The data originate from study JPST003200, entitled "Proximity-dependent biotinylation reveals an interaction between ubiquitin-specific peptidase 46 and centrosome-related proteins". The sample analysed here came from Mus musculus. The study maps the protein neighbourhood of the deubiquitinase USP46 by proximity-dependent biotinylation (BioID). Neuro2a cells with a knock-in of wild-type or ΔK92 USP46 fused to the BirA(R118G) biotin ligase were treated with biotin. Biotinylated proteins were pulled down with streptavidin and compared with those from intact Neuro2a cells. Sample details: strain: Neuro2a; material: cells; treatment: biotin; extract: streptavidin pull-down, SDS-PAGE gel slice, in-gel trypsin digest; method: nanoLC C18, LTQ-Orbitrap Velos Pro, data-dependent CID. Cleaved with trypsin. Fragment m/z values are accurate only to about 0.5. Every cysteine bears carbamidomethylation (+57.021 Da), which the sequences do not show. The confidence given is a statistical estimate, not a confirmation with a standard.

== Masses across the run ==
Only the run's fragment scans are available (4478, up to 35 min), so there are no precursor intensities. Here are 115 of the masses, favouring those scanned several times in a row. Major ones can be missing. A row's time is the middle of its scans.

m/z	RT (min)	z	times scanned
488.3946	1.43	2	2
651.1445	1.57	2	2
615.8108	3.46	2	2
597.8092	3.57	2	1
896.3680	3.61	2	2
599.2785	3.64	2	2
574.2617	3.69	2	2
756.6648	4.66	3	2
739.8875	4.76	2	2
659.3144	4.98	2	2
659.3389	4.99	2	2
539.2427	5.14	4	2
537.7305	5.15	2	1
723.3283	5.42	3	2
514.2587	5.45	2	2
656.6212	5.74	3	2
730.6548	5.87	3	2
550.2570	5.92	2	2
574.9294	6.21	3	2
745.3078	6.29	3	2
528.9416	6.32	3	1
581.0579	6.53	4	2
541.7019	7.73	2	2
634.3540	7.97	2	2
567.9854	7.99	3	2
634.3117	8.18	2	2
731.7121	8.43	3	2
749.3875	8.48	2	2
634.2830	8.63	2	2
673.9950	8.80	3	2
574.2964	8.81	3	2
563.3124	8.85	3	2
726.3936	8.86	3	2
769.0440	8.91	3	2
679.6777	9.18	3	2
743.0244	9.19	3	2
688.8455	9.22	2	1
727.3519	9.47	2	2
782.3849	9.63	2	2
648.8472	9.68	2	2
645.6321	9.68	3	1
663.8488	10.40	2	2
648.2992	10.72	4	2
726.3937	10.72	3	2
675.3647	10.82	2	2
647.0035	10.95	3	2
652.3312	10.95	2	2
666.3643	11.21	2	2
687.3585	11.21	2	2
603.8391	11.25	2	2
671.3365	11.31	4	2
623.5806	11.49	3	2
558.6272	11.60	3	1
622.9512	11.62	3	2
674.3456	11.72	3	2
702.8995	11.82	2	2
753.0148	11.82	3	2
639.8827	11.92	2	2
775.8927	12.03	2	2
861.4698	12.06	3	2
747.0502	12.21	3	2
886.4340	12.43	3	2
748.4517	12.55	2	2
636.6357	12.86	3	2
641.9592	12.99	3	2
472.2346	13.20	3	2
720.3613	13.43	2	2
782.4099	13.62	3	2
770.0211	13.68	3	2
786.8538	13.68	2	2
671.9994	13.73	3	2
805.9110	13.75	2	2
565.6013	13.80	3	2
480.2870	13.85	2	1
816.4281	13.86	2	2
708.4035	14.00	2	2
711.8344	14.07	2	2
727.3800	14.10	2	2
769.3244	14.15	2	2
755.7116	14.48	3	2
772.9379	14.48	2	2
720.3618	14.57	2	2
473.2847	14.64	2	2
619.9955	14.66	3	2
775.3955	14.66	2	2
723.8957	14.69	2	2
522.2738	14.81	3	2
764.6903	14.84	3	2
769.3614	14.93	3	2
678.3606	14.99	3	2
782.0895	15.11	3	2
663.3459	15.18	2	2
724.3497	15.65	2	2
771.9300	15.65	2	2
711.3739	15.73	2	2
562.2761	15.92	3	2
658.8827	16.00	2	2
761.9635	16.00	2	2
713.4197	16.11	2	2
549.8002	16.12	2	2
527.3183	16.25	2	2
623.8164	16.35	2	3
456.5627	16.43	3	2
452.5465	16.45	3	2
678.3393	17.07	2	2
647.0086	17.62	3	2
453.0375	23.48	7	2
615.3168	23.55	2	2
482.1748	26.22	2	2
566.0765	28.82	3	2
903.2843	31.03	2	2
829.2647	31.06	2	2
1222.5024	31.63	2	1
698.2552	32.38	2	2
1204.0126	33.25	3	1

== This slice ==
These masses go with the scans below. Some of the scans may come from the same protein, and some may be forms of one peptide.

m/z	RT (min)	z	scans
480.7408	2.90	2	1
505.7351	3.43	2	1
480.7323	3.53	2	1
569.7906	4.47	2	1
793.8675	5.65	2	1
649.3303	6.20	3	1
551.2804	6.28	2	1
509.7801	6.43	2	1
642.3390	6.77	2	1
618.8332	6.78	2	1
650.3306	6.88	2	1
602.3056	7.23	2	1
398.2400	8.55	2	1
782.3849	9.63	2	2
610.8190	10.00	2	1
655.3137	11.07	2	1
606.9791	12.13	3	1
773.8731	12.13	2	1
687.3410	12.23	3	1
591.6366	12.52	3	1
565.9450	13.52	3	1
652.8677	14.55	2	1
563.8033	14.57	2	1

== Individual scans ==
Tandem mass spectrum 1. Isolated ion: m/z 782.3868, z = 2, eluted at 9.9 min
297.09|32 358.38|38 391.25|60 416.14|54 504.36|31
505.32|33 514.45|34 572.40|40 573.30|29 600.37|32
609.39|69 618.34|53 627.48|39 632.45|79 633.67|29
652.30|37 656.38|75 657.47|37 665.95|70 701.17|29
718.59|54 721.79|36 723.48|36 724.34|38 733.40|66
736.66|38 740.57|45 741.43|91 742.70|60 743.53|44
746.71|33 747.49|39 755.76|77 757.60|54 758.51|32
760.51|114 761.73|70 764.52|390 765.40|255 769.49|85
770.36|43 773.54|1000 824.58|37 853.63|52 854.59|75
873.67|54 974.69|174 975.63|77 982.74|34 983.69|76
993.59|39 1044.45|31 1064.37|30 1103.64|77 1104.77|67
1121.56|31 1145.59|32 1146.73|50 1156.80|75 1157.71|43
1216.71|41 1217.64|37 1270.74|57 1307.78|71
Ions assigned: y(3) = 391.25, y(4) = 504.36, y(5) = 632.45, y(6) = 760.51, y(7) = 873.67, y(8) = 974.69, y(9) = 1103.64, y(11) = 1307.78, b(5)-H2O = 572.40, b(11)-H2O = 1270.74, parent-H2O++ = 773.54, y(8) isotope = 975.63, y(9) isotope = 1104.77
Leading candidate: QQGFETLQQIDEK (99%)

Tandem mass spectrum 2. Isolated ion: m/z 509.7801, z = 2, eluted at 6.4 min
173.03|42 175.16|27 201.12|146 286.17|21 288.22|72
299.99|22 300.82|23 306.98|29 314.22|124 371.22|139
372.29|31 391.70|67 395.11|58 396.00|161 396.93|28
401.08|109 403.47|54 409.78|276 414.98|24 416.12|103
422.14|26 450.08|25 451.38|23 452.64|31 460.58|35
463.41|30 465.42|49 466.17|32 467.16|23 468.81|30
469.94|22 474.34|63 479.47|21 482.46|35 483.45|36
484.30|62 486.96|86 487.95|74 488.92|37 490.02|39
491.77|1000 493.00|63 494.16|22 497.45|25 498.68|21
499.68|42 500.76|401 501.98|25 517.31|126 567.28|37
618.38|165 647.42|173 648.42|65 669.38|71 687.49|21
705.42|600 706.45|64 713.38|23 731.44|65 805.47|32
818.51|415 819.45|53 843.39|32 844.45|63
Ions assigned: y(1) = 175.16, y(2) = 288.22, y(3) = 416.12, y(4) = 517.31, y(5) = 618.38, y(6) = 705.42, y(7) = 818.51, y(7)++ = 409.78, b(2) = 201.12, b(3) = 314.22, b(7) = 731.44, b(8) = 844.45, y(6)-H2O = 687.49, b(5)-H2O = 484.30, b(7)-H2O = 713.38, a(2) = 173.03, a(3) = 286.17, b(4) or y(7)-H2O++ = 401.08, parent-H2O++ = 500.76, y(6) isotope = 706.45, y(7) isotope = 819.45
Leading candidate: AEISTTQLR (99%)

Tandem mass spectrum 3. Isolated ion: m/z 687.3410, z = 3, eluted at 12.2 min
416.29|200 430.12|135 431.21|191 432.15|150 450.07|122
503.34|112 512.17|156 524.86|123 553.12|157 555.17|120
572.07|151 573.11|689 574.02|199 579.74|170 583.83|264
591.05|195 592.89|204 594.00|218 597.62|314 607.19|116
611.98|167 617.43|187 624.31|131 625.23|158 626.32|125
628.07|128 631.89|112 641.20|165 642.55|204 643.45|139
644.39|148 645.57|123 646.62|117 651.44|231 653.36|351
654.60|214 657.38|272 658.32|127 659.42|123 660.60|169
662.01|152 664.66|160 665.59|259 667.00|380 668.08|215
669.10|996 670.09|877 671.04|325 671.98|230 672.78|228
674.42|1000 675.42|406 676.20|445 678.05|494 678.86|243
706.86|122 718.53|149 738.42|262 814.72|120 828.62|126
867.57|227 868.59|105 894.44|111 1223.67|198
Ions assigned: y(4) = 416.29, y(5) = 503.34, y(6) = 617.43, y(7) = 674.42, y(9) = 894.44, y(12)++ = 597.62, y(13)++ = 662.01, y(14)++ = 718.53, b(5) = 512.17, b(6) = 625.23, b(7) = 738.42, b(8) = 867.57, b(11)++ = 583.83, b(12) = 1223.67, y(7)-NH3 = 657.38, y(7)-NH3 isotope = 658.32, y(7) isotope = 675.42, b(8) isotope = 868.59
Leading candidate: APITELLEQNGGYGNSGPSR (99%)

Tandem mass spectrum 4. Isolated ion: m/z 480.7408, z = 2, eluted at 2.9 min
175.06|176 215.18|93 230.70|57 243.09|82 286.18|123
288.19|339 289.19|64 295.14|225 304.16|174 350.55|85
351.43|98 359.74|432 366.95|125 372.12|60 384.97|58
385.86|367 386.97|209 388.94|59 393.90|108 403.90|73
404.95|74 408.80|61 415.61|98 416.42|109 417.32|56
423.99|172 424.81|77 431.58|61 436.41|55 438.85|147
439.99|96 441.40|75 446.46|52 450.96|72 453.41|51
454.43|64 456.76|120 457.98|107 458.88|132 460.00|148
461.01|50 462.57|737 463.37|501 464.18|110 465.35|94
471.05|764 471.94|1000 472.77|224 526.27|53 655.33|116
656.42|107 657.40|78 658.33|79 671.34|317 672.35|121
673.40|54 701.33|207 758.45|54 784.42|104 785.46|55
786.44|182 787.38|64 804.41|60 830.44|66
Ions assigned: y(1) = 175.06, y(2) = 304.16, y(3) = 460.00, y(4)++ = 295.14, y(5)++ = 359.74, b(2) = 243.09, b(3) = 372.12, b(6) = 786.44, b(6)++ = 393.90, y(5)-NH3 = 701.33, y(6)-NH3 = 830.44, a(2) = 215.18, y(2)-H2O or y(4)-H2O++ = 286.18, parent-H2O++ = 471.94, y(3) isotope = 461.01, b(6) isotope = 787.38
Leading candidate: LEEERER (90%)

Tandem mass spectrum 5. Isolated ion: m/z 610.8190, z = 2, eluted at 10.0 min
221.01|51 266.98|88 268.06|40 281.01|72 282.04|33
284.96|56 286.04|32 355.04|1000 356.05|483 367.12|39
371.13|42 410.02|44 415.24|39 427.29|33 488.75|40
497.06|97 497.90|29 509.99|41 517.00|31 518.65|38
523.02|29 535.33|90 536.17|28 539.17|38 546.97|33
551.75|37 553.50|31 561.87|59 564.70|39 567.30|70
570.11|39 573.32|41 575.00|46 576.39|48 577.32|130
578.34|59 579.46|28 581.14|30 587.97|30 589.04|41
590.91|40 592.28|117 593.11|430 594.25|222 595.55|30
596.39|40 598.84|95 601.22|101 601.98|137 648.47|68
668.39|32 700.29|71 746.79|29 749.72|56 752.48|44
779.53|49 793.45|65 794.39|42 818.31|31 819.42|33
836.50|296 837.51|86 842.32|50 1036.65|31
Ions assigned: y(5) = 535.33, y(6) = 648.47, y(7) = 779.53, y(8) = 836.50, y(10) = 1036.65, b(6) = 573.32, y(8)-NH3 = 819.42, b(4)-H2O = 367.12, b(7)-H2O = 668.39, parent-H2O++ = 601.98, y(5) isotope = 536.17, y(8) isotope = 837.51
Leading candidate: SPSIGMLSTATR (90%)

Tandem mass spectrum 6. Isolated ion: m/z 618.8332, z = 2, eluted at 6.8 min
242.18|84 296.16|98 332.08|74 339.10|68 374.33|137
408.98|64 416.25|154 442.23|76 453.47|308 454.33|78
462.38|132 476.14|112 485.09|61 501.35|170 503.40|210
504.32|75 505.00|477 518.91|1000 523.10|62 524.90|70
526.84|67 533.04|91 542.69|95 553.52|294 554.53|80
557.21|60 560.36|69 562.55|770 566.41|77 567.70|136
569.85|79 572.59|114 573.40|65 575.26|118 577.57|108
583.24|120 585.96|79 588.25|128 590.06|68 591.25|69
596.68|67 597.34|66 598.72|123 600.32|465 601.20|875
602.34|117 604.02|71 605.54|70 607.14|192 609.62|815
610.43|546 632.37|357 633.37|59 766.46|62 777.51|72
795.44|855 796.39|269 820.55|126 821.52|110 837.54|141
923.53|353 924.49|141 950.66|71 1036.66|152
Ions assigned: y(3) = 374.33, y(4) = 503.40, y(5) = 632.37, y(6) = 795.44, y(7) = 923.53, y(7)++ = 462.38, y(8) = 1036.66, y(8)++ = 518.91, y(9)++ = 562.55, b(4) = 442.23, b(5) = 605.54, y(6)-H2O = 777.51, y(9)-H2O++ = 553.52, parent-H2O++ = 609.62, y(4) isotope = 504.32, y(5) isotope = 633.37, y(6) isotope = 796.39, y(7) isotope = 924.49
Leading candidate: LSLQYEEAKR (99%)

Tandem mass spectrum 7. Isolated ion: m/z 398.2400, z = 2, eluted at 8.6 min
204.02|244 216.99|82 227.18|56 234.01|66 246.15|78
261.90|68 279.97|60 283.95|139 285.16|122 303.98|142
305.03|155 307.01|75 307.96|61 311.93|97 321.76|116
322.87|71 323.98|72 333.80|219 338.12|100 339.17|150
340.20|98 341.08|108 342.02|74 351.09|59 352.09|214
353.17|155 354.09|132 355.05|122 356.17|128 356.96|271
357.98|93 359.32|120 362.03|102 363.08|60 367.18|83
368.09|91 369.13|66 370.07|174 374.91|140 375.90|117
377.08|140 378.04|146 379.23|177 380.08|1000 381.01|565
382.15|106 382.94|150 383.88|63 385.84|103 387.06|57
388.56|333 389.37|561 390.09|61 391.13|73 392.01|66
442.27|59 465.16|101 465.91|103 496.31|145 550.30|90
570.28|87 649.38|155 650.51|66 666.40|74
Ions assigned: y(2) = 246.15, y(4) = 496.31, b(5) = 550.30, b(6) = 649.38, parent-H2O++ = 389.37, b(6) isotope = 650.51
Leading candidate: ADLLHVK (70%); EIGHLVK (20%)

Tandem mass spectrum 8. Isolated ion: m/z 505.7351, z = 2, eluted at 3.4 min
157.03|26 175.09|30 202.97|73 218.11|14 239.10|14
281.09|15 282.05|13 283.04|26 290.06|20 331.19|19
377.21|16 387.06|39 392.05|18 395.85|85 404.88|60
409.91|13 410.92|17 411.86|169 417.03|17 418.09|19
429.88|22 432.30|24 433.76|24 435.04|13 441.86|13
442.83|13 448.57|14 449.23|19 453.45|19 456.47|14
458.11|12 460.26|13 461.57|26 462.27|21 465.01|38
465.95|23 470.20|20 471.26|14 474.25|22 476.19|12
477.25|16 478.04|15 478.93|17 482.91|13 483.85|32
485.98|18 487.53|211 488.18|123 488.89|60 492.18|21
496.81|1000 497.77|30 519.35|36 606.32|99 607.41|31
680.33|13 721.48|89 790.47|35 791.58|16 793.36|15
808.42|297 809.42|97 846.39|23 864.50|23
Ions assigned: y(4) = 432.30, y(5) = 519.35, y(6) = 606.32, y(7) = 721.48, y(8) = 808.42, y(8)++ = 404.88, y(9)++ = 462.27, b(2) = 202.97, b(3) = 290.06, b(5) = 492.18, b(9) = 864.50, y(8)-H2O = 790.47, y(8)-H2O++ = 395.85, b(4)-H2O = 387.06, b(5)-H2O = 474.25, b(9)-H2O = 846.39, a(2) = 175.09, parent-H2O++ = 496.81, y(6) isotope = 607.41, y(8)-H2O isotope = 791.58, y(8) isotope = 809.42
Leading candidate: SDSDSSTLAK (99%)

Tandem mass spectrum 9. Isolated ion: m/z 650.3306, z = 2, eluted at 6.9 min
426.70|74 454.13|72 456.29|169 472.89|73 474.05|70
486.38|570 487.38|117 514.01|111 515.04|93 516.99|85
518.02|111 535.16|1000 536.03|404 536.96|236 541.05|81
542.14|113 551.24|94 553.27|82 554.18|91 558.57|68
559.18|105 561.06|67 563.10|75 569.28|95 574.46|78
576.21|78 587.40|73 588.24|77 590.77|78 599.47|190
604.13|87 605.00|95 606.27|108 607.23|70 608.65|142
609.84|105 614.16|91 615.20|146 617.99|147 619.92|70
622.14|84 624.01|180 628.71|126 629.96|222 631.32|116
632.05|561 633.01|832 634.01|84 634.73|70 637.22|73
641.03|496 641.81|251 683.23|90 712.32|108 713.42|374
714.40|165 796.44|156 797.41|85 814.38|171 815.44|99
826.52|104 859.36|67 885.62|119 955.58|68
Ions assigned: y(4) = 486.38, y(5) = 599.47, y(6) = 713.42, y(7) = 826.52, y(8) = 955.58, b(5) = 587.40, b(7) = 814.38, b(4)-H2O = 456.29, b(5)-H2O = 569.28, b(7)-H2O = 796.44, parent-H2O++ = 641.03, y(4) isotope = 487.38, y(6) isotope = 714.40, b(7) isotope = 815.44
Leading candidate: ESQEINLPNQK (99%)

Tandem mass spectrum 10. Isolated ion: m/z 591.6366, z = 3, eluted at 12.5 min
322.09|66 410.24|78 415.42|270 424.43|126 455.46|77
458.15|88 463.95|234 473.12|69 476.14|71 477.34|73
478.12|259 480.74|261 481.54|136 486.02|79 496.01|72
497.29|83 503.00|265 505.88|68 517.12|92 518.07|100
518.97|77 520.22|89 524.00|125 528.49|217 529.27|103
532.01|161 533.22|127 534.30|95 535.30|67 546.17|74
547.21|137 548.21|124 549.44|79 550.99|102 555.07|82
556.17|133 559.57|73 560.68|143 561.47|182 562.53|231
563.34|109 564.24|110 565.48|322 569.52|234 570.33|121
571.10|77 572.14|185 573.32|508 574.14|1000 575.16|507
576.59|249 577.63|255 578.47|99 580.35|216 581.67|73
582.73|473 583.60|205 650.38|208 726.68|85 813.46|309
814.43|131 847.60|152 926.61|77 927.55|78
Ions assigned: y(2) = 322.09, y(5) = 650.38, y(6) = 813.46, y(7) = 926.61, y(7)++ = 463.95, b(8) = 847.60, b(8)++ = 424.43, b(9)++ = 480.74, b(10)++ = 562.53, b(13)++ = 726.68, b(8)-H2O++ = 415.42, y(6) isotope = 814.43
Leading candidate: VHPPTESVLYNDVFR (90%)

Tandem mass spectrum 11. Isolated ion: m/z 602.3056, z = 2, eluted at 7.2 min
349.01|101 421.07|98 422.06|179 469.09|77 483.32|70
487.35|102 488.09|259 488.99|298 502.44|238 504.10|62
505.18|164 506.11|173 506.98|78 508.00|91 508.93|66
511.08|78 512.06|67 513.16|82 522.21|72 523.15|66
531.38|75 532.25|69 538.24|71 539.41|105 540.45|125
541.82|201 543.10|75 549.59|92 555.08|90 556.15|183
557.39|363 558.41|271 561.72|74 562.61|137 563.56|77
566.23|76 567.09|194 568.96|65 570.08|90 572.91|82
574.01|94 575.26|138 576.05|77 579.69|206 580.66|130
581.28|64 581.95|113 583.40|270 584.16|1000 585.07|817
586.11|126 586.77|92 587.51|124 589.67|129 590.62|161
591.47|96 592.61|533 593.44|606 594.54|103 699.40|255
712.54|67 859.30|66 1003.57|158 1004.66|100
Ions assigned: y(7) = 699.40, y(8) = 859.30, y(10) = 1003.57, y(10)++ = 502.44, b(5) = 505.18, b(6)-H2O = 584.16, parent-H2O++ = 593.44, y(10) isotope = 1004.66
Leading candidate: SLSGCPIAAAEK (90%)

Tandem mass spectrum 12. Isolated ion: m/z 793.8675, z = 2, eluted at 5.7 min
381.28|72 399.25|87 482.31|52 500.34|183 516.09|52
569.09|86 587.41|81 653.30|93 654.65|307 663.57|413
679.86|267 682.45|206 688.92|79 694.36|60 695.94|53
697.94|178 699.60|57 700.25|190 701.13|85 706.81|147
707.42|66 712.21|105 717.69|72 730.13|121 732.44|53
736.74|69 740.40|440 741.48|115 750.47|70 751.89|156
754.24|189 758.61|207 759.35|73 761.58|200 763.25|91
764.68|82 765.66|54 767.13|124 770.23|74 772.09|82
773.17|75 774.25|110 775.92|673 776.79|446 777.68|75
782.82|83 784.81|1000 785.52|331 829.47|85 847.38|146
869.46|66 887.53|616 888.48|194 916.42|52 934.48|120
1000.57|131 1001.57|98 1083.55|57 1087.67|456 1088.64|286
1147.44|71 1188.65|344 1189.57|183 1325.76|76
Ions assigned: y(7) = 653.30, y(8) = 740.40, y(9) = 887.53, y(10) = 1000.57, y(11) = 1087.67, y(12) = 1188.65, y(13) = 1325.76, y(13)++ = 663.57, y(14)++ = 706.81, y(15)++ = 750.47, b(4) = 399.25, b(5) = 500.34, b(6) = 587.41, b(7) = 700.25, b(8) = 847.38, b(9) = 934.48, y(9)-H2O = 869.46, b(4)-H2O = 381.28, b(5)-H2O = 482.31, b(7)-H2O = 682.45, b(8)-H2O = 829.47, b(9)-H2O = 916.42, b(12)-H2O = 1147.44, parent-H2O++ = 784.81, b(7) isotope = 701.13, y(8) isotope = 741.48, y(9) isotope = 888.48, y(10) isotope = 1001.57, y(11) isotope = 1088.64, y(12) isotope = 1189.57
Leading candidate: SSSHTSLFSGSSSSTK (99%)

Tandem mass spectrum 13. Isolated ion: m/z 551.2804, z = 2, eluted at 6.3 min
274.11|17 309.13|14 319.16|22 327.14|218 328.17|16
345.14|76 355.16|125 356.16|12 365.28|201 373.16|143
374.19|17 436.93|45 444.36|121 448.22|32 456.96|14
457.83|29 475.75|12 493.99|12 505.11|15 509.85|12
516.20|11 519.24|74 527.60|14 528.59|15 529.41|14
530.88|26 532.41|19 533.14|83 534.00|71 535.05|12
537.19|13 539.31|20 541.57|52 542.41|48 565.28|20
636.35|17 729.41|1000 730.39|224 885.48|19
Ions assigned: y(3) = 319.16, y(4) = 448.22, y(5) = 519.24, y(7) = 729.41, y(7)++ = 365.28, b(4) = 373.16, b(4)-H2O = 355.16, a(4) = 345.14, b(4)-H2O isotope = 356.16, b(4) isotope = 374.19, y(7) isotope = 730.39
Leading candidate: ESGVPLAEGSR (99%)

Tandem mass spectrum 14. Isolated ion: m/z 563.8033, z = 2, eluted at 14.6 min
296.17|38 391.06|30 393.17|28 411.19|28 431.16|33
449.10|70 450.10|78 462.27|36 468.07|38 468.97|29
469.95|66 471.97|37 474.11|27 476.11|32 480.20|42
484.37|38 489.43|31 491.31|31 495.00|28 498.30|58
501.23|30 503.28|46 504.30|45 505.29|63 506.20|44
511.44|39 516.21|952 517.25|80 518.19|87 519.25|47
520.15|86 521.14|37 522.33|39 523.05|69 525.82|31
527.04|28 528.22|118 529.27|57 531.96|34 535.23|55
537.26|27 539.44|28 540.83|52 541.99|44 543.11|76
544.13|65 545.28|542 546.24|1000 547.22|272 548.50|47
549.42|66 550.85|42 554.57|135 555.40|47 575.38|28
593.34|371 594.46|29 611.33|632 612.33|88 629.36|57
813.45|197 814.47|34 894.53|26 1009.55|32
Ions assigned: y(5) = 516.21, y(6) = 629.36, y(8) = 813.45, b(4) = 411.19, b(6) = 611.33, b(9) = 894.53, b(10) = 1009.55, b(3)-H2O = 296.17, b(4)-H2O = 393.17, b(5)-H2O = 480.20, b(6)-H2O = 593.34, parent-H2O++ = 554.57, y(5) isotope = 517.25, b(6)-H2O isotope = 594.46, b(6) isotope = 612.33, y(8) isotope = 814.47
Leading candidate: ISIPSLPADDV (99%)

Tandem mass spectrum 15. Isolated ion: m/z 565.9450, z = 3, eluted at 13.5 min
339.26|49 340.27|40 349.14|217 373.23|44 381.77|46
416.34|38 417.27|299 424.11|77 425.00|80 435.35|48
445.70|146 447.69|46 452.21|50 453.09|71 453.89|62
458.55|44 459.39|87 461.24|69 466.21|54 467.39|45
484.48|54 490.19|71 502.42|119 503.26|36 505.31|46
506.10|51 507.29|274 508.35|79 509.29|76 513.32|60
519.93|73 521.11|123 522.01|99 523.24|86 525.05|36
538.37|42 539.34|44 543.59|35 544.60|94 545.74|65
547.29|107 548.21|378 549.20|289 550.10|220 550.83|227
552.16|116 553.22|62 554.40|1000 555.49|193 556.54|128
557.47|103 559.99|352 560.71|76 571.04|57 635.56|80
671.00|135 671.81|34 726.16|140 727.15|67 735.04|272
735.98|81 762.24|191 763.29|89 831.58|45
Ions assigned: none made
Leading candidate: unassigned

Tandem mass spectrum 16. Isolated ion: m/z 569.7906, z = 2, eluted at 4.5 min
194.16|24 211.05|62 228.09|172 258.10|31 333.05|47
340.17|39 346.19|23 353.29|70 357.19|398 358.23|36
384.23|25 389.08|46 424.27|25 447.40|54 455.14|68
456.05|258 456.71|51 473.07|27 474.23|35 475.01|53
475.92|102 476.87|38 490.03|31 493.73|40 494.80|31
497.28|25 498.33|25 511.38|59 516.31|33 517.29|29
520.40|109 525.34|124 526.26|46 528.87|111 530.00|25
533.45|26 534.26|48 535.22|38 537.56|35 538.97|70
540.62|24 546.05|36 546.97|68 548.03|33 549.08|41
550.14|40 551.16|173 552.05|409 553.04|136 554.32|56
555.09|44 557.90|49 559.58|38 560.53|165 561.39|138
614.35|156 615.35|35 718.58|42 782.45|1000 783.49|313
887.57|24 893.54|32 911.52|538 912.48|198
Ions assigned: y(6) = 614.35, y(8) = 782.45, y(9) = 911.52, y(10)++ = 520.40, b(2) = 228.09, b(3) = 357.19, b(5) = 525.34, y(9)-H2O = 893.54, b(2)-NH3 = 211.05, b(3)-NH3 = 340.17, a(5) = 497.28, b(3) isotope = 358.23, b(5) isotope = 526.26, y(6) isotope = 615.35, y(8) isotope = 783.49, y(9) isotope = 912.48
Leading candidate: VQEPAPPSGEK (99%)

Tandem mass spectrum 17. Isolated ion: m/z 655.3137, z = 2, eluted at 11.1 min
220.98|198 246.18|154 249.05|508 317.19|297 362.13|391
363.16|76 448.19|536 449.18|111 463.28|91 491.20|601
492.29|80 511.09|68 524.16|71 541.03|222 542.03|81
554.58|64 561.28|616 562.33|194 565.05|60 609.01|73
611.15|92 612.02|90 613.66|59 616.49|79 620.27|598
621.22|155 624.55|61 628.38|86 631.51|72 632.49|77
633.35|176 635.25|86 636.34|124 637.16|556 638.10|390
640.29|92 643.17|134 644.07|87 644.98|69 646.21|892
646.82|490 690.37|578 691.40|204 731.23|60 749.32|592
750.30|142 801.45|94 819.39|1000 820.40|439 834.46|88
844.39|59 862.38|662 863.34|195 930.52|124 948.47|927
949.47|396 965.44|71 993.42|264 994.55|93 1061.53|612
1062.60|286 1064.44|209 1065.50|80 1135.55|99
Ions assigned: y(2) = 246.18, y(3) = 317.19, y(4) = 448.19, y(5) = 561.28, y(6) = 690.37, y(7) = 819.39, y(8) = 948.47, y(9) = 1061.53, b(2) = 249.05, b(3) = 362.13, b(4) = 491.20, b(5) = 620.27, b(6) = 749.32, b(7) = 862.38, b(8) = 993.42, b(9) = 1064.44, b(10) = 1135.55, y(7)-H2O = 801.45, y(8)-H2O = 930.52, b(6)-H2O = 731.23, b(7)-H2O = 844.39, a(2) = 220.98, a(4) = 463.28, a(8) = 965.44, parent-H2O++ = 646.21, b(3) isotope = 363.16, y(4) isotope = 449.18, b(4) isotope = 492.29, y(5) isotope = 562.33, b(5) isotope = 621.22, y(6) isotope = 691.40, b(6) isotope = 750.30, y(7) isotope = 820.40, b(7) isotope = 863.34, y(8) isotope = 949.47, b(8) isotope = 994.55, y(9) isotope = 1062.60, b(9) isotope = 1065.50
Leading candidate: [-17.0265]-QHLEEELMAAR (99%)

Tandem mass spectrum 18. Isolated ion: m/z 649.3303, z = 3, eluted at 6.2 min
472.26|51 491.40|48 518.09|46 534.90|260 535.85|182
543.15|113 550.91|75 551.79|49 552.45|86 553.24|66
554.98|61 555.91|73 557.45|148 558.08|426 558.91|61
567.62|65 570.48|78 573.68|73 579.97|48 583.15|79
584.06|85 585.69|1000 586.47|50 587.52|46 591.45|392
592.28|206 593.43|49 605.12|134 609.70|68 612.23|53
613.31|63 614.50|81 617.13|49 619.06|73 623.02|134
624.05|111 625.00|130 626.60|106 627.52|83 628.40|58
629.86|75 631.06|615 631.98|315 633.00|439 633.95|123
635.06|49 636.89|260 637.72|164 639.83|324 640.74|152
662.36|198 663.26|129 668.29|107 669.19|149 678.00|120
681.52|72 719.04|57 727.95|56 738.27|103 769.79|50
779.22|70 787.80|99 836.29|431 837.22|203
Ions assigned: y(6) = 591.45, y(7) = 662.36, y(15)++ = 738.27, y(16)++ = 787.80, y(17)++ = 836.29, y(17)+++ = 558.08, b(11)++ = 534.90, b(13)-H2O++ = 633.00
Leading candidate: GDTPVLDKGQGDVATTANGK as its M+2 isotope (98%)

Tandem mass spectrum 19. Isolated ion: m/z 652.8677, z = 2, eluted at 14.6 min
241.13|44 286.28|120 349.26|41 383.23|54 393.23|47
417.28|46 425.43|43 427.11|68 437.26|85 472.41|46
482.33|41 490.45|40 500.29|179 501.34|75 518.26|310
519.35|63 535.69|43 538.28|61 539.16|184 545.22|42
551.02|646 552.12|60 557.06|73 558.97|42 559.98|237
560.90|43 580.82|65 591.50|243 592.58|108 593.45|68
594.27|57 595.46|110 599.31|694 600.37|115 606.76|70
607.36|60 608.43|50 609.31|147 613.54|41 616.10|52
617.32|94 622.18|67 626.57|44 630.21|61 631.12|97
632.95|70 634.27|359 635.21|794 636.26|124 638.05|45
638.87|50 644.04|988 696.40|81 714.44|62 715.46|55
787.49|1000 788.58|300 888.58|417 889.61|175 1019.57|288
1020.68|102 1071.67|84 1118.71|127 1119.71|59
Ions assigned: y(5) = 591.50, y(7) = 787.49, y(8) = 888.58, y(9) = 1019.57, y(10) = 1118.71, y(10)++ = 559.98, y(11)++ = 609.31, b(3) = 286.28, b(4) = 417.28, b(5) = 518.26, b(7) = 714.44, b(10) = 1071.67, y(10)-H2O++ = 551.02, b(5)-H2O = 500.29, b(7)-H2O = 696.40, a(5) = 490.45, parent-H2O++ = 644.04, b(5)-H2O isotope = 501.34, b(5) isotope = 519.35, y(5) isotope = 592.58, y(7) isotope = 788.58, y(8) isotope = 889.61, y(9) isotope = 1020.68, y(10) isotope = 1119.71
Leading candidate: SVVMTPVPLFSK (99%)

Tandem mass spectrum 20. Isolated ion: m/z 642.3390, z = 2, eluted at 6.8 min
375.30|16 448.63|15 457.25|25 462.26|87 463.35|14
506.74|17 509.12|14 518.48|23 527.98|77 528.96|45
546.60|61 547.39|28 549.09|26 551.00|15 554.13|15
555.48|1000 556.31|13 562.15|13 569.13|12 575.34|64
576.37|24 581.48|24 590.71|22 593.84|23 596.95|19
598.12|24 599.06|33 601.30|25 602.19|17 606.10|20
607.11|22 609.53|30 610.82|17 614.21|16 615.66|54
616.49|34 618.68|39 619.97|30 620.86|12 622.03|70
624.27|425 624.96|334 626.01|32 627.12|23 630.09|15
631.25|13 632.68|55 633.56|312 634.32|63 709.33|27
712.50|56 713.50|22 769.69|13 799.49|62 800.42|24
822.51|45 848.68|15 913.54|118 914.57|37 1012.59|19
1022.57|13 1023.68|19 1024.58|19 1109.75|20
Ions assigned: y(4) = 462.26, y(5) = 575.34, y(6) = 712.50, y(7) = 799.49, y(8) = 913.54, y(11)++ = 599.06, b(7) = 709.33, b(8) = 822.51, y(10)++ or b(11)++ = 555.48, parent-H2O++ = 633.56, y(4) isotope = 463.35, y(5) isotope = 576.37, y(6) isotope = 713.50, y(7) isotope = 800.42, y(8) isotope = 914.57
Leading candidate: SSPVNSHLSLSR (99%)

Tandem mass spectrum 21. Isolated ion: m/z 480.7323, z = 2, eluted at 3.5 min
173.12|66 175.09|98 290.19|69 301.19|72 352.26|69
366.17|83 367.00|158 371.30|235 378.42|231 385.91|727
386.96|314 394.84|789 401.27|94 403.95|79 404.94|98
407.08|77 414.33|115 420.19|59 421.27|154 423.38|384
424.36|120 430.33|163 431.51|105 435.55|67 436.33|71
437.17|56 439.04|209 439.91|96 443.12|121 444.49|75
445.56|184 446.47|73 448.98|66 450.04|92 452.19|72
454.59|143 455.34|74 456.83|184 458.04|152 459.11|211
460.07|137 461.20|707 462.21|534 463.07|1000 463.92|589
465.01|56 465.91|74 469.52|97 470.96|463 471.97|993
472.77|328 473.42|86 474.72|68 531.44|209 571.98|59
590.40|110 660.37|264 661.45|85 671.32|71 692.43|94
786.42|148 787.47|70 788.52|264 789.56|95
Ions assigned: y(1) = 175.09, y(3) = 371.30, y(4) = 531.44, y(5) = 660.37, y(6) = 788.52, y(6)++ = 394.84, b(2) = 173.12, b(3) = 301.19, b(4) = 430.33, b(5) = 590.40, b(7) = 786.42, parent-H2O++ = 471.97, y(5) isotope = 661.45, b(7) isotope = 787.47, y(6) isotope = 789.56
Leading candidate: TAQECPVR (95%)

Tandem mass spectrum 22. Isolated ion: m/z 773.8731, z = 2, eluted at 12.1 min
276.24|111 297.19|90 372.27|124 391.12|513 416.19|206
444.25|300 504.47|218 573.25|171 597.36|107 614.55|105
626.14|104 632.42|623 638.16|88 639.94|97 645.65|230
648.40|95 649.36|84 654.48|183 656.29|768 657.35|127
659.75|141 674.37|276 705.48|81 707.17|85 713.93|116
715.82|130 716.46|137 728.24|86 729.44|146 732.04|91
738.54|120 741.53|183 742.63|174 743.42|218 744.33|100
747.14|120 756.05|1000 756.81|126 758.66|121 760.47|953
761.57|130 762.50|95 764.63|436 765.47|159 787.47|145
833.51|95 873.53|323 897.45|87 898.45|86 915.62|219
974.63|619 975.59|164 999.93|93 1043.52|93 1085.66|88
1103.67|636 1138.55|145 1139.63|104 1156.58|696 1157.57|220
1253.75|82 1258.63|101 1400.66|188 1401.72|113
Relative to scan 1, the neutral mass is about 17.03 Da lighter. The peaks in common include that scan's y(3), y(4), y(5), y(6), y(7), y(8) and y(9).
Ions assigned: y(2) = 276.24, y(3) = 391.12, y(4) = 504.47, y(5) = 632.42, y(6) = 760.47, y(7) = 873.53, y(8) = 974.63, y(9) = 1103.67, y(10)++ = 626.14, y(11)++ = 654.48, b(3) = 297.19, b(4) = 444.25, b(5) = 573.25, b(6) = 674.37, b(7) = 787.47, b(8) = 915.62, b(9) = 1043.52, b(10) = 1156.58, b(12) = 1400.66, y(6)-NH3 = 743.42, y(9)-H2O = 1085.66, b(6)-H2O = 656.29, b(8)-H2O = 897.45, b(10)-H2O = 1138.55, b(11)-H2O = 1253.75, a(4) = 416.19, parent-H2O++ = 764.63, y(6)-NH3 isotope = 744.33, y(6) isotope = 761.57, y(8) isotope = 975.59, b(10) isotope = 1157.57, b(12) isotope = 1401.72
Leading candidate: [-17.0265]-QQGFETLQQIDEK (99%)

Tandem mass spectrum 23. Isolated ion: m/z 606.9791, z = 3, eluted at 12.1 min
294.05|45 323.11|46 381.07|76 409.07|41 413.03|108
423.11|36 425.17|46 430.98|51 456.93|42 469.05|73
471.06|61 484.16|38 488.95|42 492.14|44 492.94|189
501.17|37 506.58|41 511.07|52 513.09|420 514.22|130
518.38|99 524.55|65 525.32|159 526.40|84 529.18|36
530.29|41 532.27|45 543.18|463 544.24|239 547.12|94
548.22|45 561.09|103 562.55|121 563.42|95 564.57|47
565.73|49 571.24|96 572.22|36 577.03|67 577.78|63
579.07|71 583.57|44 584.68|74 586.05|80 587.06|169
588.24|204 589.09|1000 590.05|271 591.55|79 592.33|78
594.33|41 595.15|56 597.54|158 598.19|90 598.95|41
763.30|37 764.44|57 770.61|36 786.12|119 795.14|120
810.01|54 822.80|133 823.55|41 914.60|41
Ions assigned: y(4) = 530.29, y(9)++ = 488.95, y(15)++ = 795.14, b(4) = 425.17, b(9) = 914.60, b(16)++ = 822.80, y(15)-H2O++ = 786.12
Leading candidate: TEPPVFTAASSNSELIR (90%)

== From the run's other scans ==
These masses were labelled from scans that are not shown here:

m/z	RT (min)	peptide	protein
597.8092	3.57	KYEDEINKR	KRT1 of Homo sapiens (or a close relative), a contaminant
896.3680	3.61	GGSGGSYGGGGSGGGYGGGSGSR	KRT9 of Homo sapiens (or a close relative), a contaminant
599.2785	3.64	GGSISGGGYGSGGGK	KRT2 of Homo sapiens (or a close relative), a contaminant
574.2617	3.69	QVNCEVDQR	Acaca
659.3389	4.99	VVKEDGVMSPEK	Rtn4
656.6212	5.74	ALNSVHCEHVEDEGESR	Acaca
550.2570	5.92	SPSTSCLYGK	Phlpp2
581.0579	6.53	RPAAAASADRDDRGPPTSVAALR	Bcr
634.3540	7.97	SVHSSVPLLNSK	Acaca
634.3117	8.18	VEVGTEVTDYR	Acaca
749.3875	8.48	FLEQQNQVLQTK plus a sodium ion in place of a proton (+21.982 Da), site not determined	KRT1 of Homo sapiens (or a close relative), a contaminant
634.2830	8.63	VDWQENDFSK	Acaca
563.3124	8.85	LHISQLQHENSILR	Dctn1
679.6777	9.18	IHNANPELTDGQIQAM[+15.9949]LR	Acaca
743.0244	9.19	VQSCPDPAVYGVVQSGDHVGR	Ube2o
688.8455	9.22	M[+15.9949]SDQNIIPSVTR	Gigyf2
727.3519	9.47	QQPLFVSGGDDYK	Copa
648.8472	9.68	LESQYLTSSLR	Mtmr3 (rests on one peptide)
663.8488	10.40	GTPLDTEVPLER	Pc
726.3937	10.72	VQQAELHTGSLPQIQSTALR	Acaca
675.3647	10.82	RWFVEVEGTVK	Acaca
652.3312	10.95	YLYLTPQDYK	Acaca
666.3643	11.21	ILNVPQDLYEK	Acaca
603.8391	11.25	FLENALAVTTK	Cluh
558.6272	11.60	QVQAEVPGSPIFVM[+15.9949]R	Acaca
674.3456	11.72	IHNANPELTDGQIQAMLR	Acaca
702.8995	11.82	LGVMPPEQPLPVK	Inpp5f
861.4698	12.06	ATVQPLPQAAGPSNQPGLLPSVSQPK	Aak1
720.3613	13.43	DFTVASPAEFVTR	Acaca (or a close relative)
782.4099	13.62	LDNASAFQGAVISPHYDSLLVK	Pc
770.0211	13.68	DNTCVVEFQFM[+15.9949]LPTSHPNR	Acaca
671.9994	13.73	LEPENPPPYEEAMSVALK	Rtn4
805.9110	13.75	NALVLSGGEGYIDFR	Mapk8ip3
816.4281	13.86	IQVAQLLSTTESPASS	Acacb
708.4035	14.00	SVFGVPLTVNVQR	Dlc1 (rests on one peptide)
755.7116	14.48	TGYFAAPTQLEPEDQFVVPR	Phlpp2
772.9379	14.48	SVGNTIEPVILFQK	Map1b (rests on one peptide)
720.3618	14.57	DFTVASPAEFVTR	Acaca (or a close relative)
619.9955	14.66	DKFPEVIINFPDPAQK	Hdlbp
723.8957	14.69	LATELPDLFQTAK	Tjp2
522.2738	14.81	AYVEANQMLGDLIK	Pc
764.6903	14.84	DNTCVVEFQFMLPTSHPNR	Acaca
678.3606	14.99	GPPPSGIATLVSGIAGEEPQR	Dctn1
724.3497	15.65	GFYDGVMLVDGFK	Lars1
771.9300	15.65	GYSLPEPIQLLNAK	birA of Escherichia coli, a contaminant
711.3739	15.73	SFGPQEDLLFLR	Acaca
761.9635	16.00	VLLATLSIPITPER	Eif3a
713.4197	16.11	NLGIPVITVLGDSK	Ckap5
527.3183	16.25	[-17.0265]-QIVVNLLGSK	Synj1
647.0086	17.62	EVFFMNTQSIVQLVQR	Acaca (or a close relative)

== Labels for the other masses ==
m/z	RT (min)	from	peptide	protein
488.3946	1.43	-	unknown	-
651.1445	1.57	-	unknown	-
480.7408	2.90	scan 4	LEEERER	-
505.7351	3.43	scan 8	SDSDSSTLAK	Wwc2
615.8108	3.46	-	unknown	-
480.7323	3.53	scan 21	TAQECPVR	Wwc2
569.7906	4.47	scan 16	VQEPAPPSGEK	Gse1
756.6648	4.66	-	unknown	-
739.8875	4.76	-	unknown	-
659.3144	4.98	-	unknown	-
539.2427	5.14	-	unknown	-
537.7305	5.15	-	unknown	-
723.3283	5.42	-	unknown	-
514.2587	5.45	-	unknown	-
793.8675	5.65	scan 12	SSSHTSLFSGSSSSTK	Wwc2
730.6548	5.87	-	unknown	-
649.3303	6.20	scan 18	GDTPVLDKGQGDVATTANGK as its M+2 isotope	Mapk8ip3
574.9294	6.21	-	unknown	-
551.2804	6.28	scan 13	ESGVPLAEGSR	Wwc2
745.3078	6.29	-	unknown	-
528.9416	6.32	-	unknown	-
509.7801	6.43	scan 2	AEISTTQLR	Wwc2
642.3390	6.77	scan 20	SSPVNSHLSLSR	Wwc2
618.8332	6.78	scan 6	LSLQYEEAKR	Wwc2
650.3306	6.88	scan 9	ESQEINLPNQK	Zdbf2
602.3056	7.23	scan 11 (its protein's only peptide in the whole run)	SLSGCPIAAAEK	St18 (or a close relative) (rests on one peptide)
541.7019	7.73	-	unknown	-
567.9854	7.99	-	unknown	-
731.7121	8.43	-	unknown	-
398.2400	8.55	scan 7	ADLLHVK (uncertain)	-
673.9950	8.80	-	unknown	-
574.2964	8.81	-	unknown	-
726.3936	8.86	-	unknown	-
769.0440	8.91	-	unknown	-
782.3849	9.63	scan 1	QQGFETLQQIDEK	Wwc2
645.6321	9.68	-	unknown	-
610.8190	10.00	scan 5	SPSIGMLSTATR	Gse1
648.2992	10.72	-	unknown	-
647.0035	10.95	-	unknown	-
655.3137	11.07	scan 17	[-17.0265]-QHLEEELMAAR	Wwc2
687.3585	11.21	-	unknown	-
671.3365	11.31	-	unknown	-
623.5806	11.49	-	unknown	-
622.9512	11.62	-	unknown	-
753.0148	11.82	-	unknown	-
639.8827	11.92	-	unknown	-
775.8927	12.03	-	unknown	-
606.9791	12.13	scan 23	TEPPVFTAASSNSELIR	Vcpip1
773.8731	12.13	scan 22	[-17.0265]-QQGFETLQQIDEK	Wwc2
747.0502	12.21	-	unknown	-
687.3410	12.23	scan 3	APITELLEQNGGYGNSGPSR	Gak
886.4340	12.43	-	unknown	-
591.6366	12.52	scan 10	VHPPTESVLYNDVFR	Wwc2
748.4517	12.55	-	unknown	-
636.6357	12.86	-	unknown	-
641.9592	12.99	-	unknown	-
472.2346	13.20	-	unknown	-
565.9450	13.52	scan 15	unknown	-
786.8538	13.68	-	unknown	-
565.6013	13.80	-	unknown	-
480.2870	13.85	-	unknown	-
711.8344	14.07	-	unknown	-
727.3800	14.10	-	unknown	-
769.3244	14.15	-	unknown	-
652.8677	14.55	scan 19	SVVMTPVPLFSK	Gak
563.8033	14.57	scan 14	ISIPSLPADDV	Wwc2
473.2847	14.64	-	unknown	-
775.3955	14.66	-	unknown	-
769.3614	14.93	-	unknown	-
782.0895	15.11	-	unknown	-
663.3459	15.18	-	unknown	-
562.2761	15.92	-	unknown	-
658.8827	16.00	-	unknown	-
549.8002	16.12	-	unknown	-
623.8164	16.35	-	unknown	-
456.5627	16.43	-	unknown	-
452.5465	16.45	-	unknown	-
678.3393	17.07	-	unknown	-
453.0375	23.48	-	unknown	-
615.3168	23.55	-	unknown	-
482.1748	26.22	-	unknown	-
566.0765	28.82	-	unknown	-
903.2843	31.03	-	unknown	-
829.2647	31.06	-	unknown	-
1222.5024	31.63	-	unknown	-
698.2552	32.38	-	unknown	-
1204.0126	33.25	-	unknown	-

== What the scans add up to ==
- Scans 1, 2, 6, 8, 10, 12, 13, 14, 17, 20, 21 and 22: 11 peptides of Protein WWC2 (Wwc2, Q6NXJ0). These scans cover residues 143-158, 166-174, 193-205, 268-279, 308-317, 379-389, 756-770, 911-921, 1015-1024, 1052-1059 and 1177-1187 of its 1187 residues.
- Scans 3 and 19: 2 peptides of Cyclin-G-associated kinase (Gak, Q99KY4). These scans cover residues 326-345 and 577-588 of its 1305 residues.
- Scans 5 and 16: 2 peptides of Genetic suppressor element 1 (Gse1, Q3U3C9). These scans cover residues 10-21 and 961-971 of its 1213 residues.